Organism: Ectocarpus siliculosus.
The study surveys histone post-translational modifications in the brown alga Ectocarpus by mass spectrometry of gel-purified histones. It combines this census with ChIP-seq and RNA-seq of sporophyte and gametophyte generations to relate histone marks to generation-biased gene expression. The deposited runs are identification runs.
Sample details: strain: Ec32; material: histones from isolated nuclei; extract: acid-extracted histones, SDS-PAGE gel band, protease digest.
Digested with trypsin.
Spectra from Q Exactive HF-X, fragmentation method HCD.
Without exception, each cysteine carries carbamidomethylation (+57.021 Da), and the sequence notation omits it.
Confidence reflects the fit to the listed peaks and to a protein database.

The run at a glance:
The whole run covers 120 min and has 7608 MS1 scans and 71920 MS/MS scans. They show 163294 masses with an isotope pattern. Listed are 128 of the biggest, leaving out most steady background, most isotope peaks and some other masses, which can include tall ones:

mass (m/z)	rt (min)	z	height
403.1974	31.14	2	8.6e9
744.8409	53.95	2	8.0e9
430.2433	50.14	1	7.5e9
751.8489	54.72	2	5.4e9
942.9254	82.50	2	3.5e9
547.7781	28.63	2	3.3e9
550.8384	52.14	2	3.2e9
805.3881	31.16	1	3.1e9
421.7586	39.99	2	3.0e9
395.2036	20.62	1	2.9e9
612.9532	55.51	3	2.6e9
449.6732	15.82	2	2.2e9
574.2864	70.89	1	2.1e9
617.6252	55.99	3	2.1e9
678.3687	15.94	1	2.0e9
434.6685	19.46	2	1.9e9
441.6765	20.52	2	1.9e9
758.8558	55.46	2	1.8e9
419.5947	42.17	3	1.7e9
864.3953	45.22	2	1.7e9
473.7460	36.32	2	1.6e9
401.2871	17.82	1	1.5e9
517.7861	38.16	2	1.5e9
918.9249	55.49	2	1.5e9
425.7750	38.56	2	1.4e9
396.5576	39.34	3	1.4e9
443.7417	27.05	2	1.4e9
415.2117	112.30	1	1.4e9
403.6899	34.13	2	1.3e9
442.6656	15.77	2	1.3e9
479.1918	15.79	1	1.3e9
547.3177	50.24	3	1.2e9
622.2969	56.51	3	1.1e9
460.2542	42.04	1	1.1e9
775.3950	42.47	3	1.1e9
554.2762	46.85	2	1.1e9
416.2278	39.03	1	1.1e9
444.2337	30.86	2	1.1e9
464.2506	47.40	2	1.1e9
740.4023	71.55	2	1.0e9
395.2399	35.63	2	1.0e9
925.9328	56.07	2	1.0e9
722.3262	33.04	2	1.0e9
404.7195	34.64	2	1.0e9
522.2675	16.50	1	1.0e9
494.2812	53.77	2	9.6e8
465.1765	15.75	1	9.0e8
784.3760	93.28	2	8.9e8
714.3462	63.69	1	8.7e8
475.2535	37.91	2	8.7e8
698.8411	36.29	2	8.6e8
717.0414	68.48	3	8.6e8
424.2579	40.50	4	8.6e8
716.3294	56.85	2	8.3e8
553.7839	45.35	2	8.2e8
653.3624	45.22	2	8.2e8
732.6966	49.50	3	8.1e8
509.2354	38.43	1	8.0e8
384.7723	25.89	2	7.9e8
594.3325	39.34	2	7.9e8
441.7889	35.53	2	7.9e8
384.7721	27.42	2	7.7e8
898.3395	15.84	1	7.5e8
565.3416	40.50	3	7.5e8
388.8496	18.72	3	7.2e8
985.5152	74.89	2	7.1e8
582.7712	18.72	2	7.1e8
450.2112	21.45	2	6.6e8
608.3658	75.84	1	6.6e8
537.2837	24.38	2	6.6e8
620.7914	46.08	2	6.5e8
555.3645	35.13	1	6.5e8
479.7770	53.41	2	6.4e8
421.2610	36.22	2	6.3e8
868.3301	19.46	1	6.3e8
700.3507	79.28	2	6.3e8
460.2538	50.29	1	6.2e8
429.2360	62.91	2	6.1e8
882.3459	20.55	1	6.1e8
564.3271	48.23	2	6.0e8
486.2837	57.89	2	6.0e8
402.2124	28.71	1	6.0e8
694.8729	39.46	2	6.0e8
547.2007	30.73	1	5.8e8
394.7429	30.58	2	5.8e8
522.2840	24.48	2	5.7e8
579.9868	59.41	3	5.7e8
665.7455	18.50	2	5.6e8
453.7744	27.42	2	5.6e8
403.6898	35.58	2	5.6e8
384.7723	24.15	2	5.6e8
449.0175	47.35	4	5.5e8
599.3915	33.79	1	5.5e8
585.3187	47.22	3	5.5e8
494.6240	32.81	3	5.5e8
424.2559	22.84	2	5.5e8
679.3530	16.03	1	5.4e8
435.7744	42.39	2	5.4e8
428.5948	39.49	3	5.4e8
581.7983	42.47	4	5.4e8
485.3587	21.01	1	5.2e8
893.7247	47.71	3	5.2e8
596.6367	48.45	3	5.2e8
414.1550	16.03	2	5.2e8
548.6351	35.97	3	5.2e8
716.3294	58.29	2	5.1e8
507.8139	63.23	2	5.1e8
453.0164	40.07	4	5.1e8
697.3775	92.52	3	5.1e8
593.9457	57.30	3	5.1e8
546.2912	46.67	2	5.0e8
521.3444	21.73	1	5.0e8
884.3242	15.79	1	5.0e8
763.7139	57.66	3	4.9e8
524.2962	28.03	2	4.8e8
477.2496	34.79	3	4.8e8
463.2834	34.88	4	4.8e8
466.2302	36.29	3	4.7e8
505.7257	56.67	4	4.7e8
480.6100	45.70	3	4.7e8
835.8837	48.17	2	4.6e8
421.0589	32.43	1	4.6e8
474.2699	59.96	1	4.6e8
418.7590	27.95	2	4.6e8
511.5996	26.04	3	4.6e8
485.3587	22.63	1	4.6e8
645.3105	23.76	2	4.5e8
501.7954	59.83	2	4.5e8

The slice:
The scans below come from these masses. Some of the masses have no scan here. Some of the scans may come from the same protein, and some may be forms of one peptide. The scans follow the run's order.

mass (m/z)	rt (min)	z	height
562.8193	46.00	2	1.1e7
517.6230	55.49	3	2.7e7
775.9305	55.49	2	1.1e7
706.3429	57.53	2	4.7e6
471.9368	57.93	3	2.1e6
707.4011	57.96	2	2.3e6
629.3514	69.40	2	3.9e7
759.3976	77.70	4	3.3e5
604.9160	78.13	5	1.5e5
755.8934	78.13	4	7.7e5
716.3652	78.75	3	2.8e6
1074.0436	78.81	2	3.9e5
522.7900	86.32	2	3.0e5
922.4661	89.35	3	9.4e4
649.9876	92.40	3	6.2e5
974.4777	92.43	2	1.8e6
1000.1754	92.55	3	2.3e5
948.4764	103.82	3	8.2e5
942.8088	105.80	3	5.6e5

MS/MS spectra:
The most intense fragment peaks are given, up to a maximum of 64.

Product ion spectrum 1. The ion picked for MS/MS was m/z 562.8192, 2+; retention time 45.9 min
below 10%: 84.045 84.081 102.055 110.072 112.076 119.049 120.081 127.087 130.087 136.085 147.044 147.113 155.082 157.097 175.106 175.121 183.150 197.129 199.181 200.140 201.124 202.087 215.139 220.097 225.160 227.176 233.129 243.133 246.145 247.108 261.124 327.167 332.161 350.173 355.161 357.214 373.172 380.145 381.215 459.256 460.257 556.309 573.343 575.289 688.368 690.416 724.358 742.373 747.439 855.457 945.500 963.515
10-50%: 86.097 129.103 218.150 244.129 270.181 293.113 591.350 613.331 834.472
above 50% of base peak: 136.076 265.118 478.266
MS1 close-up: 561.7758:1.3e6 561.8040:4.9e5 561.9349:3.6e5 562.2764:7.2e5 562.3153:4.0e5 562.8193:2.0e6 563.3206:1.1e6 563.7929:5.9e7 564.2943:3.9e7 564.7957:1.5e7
Leading candidate: GVILEGPPGTGK (0.99)
Peaks accounted for:
Imm-E-H2O	84.045
Imm-K-NH3	84.081
Imm-L/I	86.097
Imm-E	102.055
a2	129.103
y1-NH3	130.087
y1	147.113
b2	157.097
b3	270.181
y5	459.256
y6	556.309
y7	613.331
y8-H2O	724.358
y8	742.373
y9	855.457
Likely interfering peptide: YESGVIPYAK [z=2] - y2 218.150, b2 293.113, b3 380.145, y3 381.215, y4 478.266, y5 591.350, y6 690.416, y7 747.439, y8 834.472, y9 963.515

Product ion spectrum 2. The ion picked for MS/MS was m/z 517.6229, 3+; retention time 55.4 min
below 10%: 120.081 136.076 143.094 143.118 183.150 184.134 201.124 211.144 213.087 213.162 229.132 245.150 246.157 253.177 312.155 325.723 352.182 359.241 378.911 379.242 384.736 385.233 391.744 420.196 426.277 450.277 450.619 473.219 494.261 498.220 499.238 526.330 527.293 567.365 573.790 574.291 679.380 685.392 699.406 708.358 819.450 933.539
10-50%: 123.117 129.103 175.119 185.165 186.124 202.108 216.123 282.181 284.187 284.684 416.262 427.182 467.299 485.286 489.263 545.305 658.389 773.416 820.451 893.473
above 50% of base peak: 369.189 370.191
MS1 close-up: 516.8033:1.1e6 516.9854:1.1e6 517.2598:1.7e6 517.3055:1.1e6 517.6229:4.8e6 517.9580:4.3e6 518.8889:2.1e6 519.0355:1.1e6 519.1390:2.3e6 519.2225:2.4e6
Leading candidate: GKPLAPDVDIEGIAR (0.99)
Peaks accounted for:
y1	175.119
b2	186.124
y2-NH3	229.132
y2	246.157
internal-PLA	282.181
internal-PDV	312.155
y3	359.241
y4	416.262
internal-PDVD	427.182
b5	467.299
y9++	494.261
y5-H2O	527.293
y5	545.305
y6	658.389
b7	679.380
y7	773.416
b9	893.473

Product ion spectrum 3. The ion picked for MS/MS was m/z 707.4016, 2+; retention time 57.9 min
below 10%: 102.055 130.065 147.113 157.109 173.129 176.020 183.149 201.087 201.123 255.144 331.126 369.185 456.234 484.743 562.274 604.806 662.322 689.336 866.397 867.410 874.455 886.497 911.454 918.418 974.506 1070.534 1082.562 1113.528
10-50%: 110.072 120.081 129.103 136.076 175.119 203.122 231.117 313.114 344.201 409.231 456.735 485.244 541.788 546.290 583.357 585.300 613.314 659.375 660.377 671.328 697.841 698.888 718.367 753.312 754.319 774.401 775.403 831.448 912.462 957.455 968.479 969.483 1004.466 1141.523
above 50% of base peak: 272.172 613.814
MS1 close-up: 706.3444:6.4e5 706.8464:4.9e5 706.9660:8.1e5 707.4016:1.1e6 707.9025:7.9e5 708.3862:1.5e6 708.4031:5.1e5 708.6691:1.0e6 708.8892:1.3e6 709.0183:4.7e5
Leading candidate: RVLVDLPNFQGR (0.90)
Peaks accounted for:
Imm-F	120.081
y1-H2O	157.109
y1	175.119
b5	583.357
precursor-NH3++	698.888
y6	718.367
y7	831.448

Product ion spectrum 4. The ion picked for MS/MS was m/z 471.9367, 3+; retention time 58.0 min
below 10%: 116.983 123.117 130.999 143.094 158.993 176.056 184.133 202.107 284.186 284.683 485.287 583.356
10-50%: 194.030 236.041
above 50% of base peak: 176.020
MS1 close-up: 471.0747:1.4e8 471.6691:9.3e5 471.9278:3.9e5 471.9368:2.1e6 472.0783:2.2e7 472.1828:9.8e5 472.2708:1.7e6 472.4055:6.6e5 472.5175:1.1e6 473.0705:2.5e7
Leading candidate: RVLVDLPNFQGR (0.60)
Peaks accounted for:
b5	583.356

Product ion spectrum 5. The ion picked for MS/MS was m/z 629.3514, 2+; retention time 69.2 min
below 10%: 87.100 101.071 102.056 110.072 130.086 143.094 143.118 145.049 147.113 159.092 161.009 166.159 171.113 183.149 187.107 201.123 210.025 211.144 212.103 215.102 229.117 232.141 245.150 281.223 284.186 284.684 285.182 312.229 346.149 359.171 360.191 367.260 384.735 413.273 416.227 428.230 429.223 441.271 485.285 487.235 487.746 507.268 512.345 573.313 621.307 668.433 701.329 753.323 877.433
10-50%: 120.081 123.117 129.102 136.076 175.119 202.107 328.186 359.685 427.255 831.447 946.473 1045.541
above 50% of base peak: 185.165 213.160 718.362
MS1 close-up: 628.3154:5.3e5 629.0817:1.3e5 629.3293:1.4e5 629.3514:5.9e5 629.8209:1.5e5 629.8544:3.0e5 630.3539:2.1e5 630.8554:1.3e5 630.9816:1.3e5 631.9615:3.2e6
Compared with scan 3, the neutral mass is about 156.10 Da lighter. Recurring here: that scan's y1, y6 and y7. Moved by the same mass: that scan's b5 to 427.255 (b4 here).
Leading candidate: VLVDLPNFQGR (0.99)
Peaks accounted for:
Imm-Q	101.071
Imm-F	120.081
y1	175.119
internal-LP-CO	183.149
a2	185.165
internal-VD-CO	187.107
internal-DL-CO	201.123
internal-LP	211.144
internal-PN	212.103
b2	213.160
internal-VD	215.102
internal-DL	229.117
y2	232.141
b3	312.229
internal-LVD	328.186
internal-PNF	359.171
y6++	359.685
y7++	416.227
b4	427.255
internal-LVDL	441.271
y4	507.268
y5	621.307
y6	718.362
y7	831.447
y8	946.473
y9	1045.541

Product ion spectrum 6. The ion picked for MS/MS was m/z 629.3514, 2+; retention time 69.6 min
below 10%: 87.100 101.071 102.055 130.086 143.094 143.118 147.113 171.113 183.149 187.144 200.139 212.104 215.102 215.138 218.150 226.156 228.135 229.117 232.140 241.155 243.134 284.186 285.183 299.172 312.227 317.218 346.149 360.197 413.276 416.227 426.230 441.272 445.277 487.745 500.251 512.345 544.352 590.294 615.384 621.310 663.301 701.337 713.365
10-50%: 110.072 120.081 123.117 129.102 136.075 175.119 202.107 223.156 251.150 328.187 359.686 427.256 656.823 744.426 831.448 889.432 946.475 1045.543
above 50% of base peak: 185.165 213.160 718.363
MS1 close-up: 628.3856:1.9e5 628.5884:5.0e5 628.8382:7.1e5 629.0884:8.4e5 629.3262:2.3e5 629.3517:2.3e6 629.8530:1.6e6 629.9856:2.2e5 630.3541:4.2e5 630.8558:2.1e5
Same precursor as scan 5 and at about the same time. Recurring here: that scan's y2, y5, y6, y6++, y7, y7++, y8 and y9.
Leading candidate: VLVDLPNFQGR (0.99)
Peaks accounted for:
Imm-Q	101.071
Imm-F	120.081
y1	175.119
a2	185.165
internal-PN	212.104
b2	213.160
internal-VD	215.102
internal-DL	229.117
y2	232.140
b3	312.227
internal-LVD	328.187
y6++	359.686
y3	360.197
y7++	416.227
b4	427.256
internal-LVDL	441.272
y5	621.310
y6-NH3	701.337
y6	718.363
y7	831.448
y8	946.475
y9	1045.543
Likely interfering peptide: HIFCEKPIATDLAGTIEAVQVAK [z=4] - y1 147.113, y2 218.150, b2 251.150, y3 317.218, y4 445.277, y6 615.384, y7 744.426

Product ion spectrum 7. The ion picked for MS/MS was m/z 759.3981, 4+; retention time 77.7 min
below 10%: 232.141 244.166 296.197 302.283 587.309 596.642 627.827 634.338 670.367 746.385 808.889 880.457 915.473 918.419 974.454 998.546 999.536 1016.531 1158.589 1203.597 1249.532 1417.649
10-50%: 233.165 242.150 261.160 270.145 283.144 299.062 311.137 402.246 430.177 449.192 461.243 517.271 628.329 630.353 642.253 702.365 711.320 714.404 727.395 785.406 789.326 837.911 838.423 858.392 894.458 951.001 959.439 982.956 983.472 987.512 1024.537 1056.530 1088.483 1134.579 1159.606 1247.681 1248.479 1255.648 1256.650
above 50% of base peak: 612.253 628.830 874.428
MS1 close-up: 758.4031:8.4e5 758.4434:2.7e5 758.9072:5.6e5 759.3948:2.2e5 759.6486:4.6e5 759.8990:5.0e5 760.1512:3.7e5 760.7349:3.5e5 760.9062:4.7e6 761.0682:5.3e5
Leading candidate: VRDLFDK[Methyl]AKENSPCIIFIDEIDAVGR (0.45); alternatively VRDLFDKAK[Methyl]ENSPCIIFIDEIDAVGR (0.45)
Peaks accounted for (first sequence):
y2	232.141
y4	402.246
y5	517.271
b15+++	596.642
y6	630.353
b16+++	634.338
b6	746.385
b14++	837.911
y8	874.428
b15++	894.458
b16++	951.001
y9	987.512
b17++	1024.537
y10	1134.579

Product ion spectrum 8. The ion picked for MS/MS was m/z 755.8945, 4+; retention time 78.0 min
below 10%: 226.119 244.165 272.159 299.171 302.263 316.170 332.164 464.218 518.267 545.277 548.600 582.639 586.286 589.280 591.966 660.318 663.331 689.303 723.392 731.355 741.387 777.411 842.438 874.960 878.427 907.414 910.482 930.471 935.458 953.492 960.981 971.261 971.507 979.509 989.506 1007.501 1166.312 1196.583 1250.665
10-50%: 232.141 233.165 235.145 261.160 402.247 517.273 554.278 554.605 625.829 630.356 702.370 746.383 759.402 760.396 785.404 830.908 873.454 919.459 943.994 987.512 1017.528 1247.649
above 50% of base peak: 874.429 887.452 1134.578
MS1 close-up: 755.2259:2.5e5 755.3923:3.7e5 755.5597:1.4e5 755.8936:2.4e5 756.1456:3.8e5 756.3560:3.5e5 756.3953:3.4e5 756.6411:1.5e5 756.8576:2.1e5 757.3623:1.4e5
Leading candidate: VRDLFDKAKENSPCIIFIDEIDAVGR (0.90)
Peaks accounted for:
y2	232.141
internal-LF-CO	233.165
internal-LF	261.160
y4	402.247
y5	517.273
b14+++	554.278
b15+++	591.966
y6	630.356
b12++	702.370
y7-H2O	741.387
b6	746.383
y7	759.402
b14++	830.908
y8	874.429
b15++	887.452
b24+++	930.471
b16++	943.994
y9	987.512
b17++	1017.528
y10	1134.578

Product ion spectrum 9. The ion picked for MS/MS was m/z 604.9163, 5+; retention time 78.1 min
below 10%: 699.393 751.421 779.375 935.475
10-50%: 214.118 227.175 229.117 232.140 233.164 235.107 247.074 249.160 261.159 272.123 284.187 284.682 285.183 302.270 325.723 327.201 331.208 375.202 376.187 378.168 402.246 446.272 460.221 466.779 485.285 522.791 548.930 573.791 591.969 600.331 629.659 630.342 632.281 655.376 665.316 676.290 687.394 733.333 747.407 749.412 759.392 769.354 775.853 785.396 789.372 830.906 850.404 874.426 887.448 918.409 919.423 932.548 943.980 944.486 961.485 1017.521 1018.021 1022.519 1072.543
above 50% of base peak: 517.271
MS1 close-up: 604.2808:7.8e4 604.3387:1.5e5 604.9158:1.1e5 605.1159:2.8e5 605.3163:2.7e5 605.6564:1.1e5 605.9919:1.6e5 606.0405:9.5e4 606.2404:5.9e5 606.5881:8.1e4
The same neutral mass as scan 8, in a different charge state and at about the same time. Shared peaks include that scan's b15+++, b16++, b17++, y2, y4, y5, y7 and y8.
Leading candidate: VRDLFDKAKENSPCIIFIDEIDAVGR (0.90)
Peaks accounted for:
y2	232.140
y3	331.208
internal-DLF	376.187
y4	402.246
y5	517.271
b15+++	591.969
b16+++	629.659
y7	759.392
b14++	830.906
y8	874.426
b15++	887.448
b16-NH3++	935.475
b16++	943.980
b16++ M+1	944.486
b17++	1017.521
b17++ M+1	1018.021

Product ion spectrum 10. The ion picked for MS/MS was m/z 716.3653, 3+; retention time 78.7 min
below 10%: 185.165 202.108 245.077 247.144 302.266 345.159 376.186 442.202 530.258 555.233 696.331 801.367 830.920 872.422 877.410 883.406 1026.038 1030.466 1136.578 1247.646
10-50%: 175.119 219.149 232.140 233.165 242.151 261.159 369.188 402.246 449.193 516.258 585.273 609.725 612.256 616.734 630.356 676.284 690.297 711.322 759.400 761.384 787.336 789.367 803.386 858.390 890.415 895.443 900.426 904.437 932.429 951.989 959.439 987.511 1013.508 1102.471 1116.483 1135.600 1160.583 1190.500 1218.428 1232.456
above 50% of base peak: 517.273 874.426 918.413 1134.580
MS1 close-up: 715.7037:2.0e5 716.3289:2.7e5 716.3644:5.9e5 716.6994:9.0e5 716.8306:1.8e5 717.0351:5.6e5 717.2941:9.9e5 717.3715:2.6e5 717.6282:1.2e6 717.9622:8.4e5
Against scan 9, the neutral mass is about 873.47 Da lighter. Shared peaks include scan 9's y2, y4, y5, y7 and y8.
Leading candidate: AKENSPCIIFIDEIDAVGR (0.99)
Peaks accounted for:
y1	175.119
y2	232.140
internal-IF-CO	233.165
internal-DE	245.077
internal-IF	261.159
internal-FID	376.186
y4	402.246
b8-NH3++	442.202
y5	517.273
b5	530.258
y6	630.356
y7	759.400
b7	787.336
y8	874.426
b8-NH3	883.406
b8	900.426
y9	987.511
b9	1013.508
y10	1134.580
b10	1160.583

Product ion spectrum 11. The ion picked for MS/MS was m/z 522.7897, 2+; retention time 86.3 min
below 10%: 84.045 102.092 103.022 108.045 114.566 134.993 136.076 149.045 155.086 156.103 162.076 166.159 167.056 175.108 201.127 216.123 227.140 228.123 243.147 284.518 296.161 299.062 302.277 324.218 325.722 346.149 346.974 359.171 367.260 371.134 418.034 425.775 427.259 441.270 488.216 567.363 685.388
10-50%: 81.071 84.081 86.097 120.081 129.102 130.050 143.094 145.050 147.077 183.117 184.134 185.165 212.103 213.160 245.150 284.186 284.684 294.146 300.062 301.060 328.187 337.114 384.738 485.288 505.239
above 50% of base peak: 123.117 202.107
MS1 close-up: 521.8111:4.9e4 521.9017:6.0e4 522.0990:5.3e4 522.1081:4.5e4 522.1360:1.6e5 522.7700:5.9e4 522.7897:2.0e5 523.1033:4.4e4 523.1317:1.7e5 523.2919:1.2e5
Compared with scan 5, the neutral mass is about 213.12 Da lighter. Shared peaks include scan 5's b2 and b4. Shifted by that mass: that scan's y4 to 294.146 (y2 here), y6 to 505.239 (y4 here).
Leading candidate: VLVDLPNFQ (0.80)
Peaks accounted for:
Imm-Q-NH3	84.045
Imm-L/I	86.097
Imm-F	120.081
y1-NH3	130.050
y1	147.077
a2	185.165
b2	213.160
y2	294.146
internal-LVD	328.187
internal-PNF	359.171
b4	427.259
internal-LVDL	441.270
y4-NH3	488.216
y4	505.239

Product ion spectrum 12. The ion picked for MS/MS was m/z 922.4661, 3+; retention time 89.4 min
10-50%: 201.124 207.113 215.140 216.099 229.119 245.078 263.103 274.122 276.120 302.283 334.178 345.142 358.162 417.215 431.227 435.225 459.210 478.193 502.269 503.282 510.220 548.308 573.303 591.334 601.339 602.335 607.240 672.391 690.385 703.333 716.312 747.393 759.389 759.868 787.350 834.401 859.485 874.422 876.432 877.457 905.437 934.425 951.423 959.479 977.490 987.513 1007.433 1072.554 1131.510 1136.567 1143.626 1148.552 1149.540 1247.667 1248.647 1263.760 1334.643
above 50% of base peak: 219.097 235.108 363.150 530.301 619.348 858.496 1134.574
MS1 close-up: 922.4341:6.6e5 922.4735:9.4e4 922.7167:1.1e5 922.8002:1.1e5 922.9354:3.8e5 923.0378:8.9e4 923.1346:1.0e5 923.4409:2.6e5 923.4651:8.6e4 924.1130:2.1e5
Relative to scan 9, the neutral mass is about 255.17 Da lighter. Shared peaks include scan 9's y7 and y8. Moved by the same mass, divided by the ion's charge: that scan's b14++ to 703.333 (b12++ here), b15++ to 759.868 (b13++ here).
Leading candidate: DLFDKAKENSPCIIFIDEIDAVGR (0.90)
Peaks accounted for:
a2	201.124
b2	229.119
b12++	703.333
y7	759.389
b13++	759.868
y8	874.422
y9	987.513
b10-NH3	1131.510
y10	1134.574
b10	1148.552
y11	1247.667

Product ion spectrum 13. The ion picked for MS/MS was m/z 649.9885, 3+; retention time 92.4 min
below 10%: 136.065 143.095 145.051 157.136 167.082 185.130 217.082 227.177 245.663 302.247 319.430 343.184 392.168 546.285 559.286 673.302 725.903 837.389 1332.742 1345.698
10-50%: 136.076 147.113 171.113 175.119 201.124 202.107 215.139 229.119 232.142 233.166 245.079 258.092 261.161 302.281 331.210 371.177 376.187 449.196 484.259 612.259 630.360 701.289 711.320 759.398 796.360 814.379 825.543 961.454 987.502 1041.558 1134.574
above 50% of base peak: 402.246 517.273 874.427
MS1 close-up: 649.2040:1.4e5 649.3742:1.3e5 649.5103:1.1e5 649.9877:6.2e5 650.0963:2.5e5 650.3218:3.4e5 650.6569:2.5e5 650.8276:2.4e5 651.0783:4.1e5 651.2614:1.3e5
Compared with scan 10, this peptide measures about 199.13 Da lighter. Shared peaks include that scan's y2, y4, y5, y6, y7, y8, y9 and y10. Moved by the same mass: that scan's b8 to 701.289 (b6 here), b9 to 814.379 (b7 here), b10 to 961.454 (b8 here).
Leading candidate: ENSPCIIFIDEIDAVGR (0.99)
Peaks accounted for:
internal-AV	171.113
y1	175.119
internal-ID-CO	201.124
internal-DE-CO	217.082
internal-II	227.177
internal-ID	229.119
y2	232.142
internal-IF-CO	233.166
internal-DE	245.079
internal-PC	258.092
internal-IF	261.161
y3	331.210
internal-PCI	371.177
internal-FID	376.187
y4	402.246
internal-PCII	484.259
y5	517.273
y10-NH3++	559.286
y6	630.360
a6	673.302
b6	701.289
y7	759.398
b7-H2O	796.360
b7	814.379
y8	874.427
b8	961.454
y9	987.502
y10	1134.574

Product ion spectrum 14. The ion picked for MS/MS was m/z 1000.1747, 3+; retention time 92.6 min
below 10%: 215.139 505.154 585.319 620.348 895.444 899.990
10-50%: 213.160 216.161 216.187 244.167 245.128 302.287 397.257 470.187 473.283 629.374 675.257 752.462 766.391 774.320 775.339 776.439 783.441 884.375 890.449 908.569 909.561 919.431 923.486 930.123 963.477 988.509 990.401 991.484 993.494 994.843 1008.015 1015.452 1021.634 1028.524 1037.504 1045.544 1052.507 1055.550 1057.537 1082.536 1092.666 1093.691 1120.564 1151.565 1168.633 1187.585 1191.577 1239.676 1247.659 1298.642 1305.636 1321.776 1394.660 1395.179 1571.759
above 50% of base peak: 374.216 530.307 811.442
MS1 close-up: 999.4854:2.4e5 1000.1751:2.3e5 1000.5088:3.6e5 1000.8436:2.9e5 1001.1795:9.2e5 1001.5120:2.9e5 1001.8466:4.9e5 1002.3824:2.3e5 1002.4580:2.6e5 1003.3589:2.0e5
Leading candidate: RAVAGEAGVPFIATSGSEFVEM[Oxidation]FVGVGAAR (0.90)
Peaks accounted for:
y4	374.216
y5	473.283
y6	530.307
b13++	620.348
y7	629.374
y8	776.439
b9	811.442
y9	923.486
y19-H2O++	963.477
y20-NH3++	1037.504
y10	1052.507
b11	1055.550
y11	1151.565
b12	1168.633
b13	1239.676
y12	1298.642
y15	1571.759

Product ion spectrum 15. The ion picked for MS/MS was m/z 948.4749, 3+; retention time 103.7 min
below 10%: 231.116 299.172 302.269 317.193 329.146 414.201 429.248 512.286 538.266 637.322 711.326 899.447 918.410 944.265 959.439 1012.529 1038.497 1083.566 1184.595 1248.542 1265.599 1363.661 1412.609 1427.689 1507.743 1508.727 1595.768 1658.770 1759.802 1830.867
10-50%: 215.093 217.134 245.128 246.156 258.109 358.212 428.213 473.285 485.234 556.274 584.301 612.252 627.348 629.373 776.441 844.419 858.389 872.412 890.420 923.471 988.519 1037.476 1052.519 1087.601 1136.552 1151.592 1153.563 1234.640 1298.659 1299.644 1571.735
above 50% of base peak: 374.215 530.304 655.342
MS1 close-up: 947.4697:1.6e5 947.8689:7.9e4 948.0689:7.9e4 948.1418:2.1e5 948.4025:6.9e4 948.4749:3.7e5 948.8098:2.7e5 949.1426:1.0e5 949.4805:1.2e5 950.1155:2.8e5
Leading candidate: AVAGEAGVPFIATSGSEFVEM[Oxidation]FVGVGAAR at M+1 (0.98)
Peaks accounted for:
internal-PF-CO	217.134
internal-PF	245.128
y2	246.156
internal-AGE	258.109
b4	299.172
y3	317.193
internal-AGEA	329.146
internal-PFI	358.212
y4	374.215
b5	428.213
internal-PFIA	429.248
y5	473.285
y6	530.304
b7-H2O	538.266
b7	556.274
a8	627.348
y7	629.373
b8-H2O	637.322
b8	655.342
y8	776.441
b10	899.447
y9	923.471
y10-CH4SO	988.519
b11	1012.529
y10	1052.519
b12	1083.566
y11	1151.592
y12	1298.659
y13	1427.689
y15-CH4SO	1507.743
y15	1571.735
y16	1658.770
y17	1759.802
y18	1830.867

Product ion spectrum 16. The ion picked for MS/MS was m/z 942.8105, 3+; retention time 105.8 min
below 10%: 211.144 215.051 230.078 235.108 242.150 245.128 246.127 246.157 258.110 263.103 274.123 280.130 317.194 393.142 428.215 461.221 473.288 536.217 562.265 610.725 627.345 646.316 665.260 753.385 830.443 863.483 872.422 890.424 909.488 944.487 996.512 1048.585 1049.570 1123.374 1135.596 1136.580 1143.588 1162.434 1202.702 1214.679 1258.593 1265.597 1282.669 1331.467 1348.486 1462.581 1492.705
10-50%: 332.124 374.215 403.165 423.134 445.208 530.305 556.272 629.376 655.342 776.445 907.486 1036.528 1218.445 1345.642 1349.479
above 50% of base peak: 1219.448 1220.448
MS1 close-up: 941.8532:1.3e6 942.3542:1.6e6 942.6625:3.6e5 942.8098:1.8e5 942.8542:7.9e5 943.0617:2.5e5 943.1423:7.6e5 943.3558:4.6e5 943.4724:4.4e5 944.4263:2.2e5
Relative to scan 14, this peptide measures about 172.09 Da lighter. Recurring here: scan 14's y4, y5, y6, y7 and y8.
Leading candidate: AVAGEAGVPFIATSGSEFVEMFVGVGAAR (0.99)
Peaks accounted for:
b3	242.150
y2	246.157
internal-AGE	258.110
y3	317.194
y4	374.215
b5	428.215
y5	473.288
y6	530.305
b7	556.272
a8	627.345
y7	629.376
b8	655.342
y8	776.445
y17++	872.422
y9	907.486
y10	1036.528
y11	1135.596
y12	1282.669
Likely interfering peptide: NDYFSDFSGVYSQISR [z=2] - b2 230.078, b3 393.142, y8 909.488, y9 996.512, y10 1143.588, y12 1345.642, y13 1492.705

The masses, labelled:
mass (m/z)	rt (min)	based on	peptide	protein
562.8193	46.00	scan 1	GVILEGPPGTGK	FTSH
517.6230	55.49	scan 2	GKPLAPDVDIEGIAR	FTSH
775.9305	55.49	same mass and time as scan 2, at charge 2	GKPLAPDVDIEGIAR	FTSH
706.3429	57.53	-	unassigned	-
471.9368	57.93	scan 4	RVLVDLPNFQGR (uncertain)	FTSH, if the peptide is right
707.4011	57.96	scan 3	RVLVDLPNFQGR	FTSH
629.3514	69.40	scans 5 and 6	VLVDLPNFQGR	FTSH
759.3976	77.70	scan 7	VRDLFDK[Methyl]AKENSPCIIFIDEIDAVGR (site uncertain)	FTSH
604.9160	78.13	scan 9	VRDLFDKAKENSPCIIFIDEIDAVGR	FTSH
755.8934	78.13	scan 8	VRDLFDKAKENSPCIIFIDEIDAVGR	FTSH
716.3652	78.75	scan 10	AKENSPCIIFIDEIDAVGR	FTSH
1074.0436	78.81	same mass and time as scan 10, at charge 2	AKENSPCIIFIDEIDAVGR	FTSH
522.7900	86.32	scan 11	VLVDLPNFQ (uncertain)	FTSH, if the peptide is right
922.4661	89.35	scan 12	DLFDKAKENSPCIIFIDEIDAVGR	FTSH
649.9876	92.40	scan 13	ENSPCIIFIDEIDAVGR	FTSH
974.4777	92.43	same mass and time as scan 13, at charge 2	ENSPCIIFIDEIDAVGR	FTSH
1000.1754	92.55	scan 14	RAVAGEAGVPFIATSGSEFVEM[Oxidation]FVGVGAAR	FTSH
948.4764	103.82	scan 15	AVAGEAGVPFIATSGSEFVEM[Oxidation]FVGVGAAR at M+1	FTSH
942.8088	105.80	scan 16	AVAGEAGVPFIATSGSEFVEMFVGVGAAR	FTSH

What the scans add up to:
- Scans 1, 2, 3, 5, 6, 7, 8, 9, 10, 12, 13, 14, 15 and 16: 10 peptides of FtsH protease (FTSH, D8LBE1). These scans cover residues 301-312, 317-372, 430-441 and 451-465 of its 738 residues. Scans 4 and 11 may belong here too.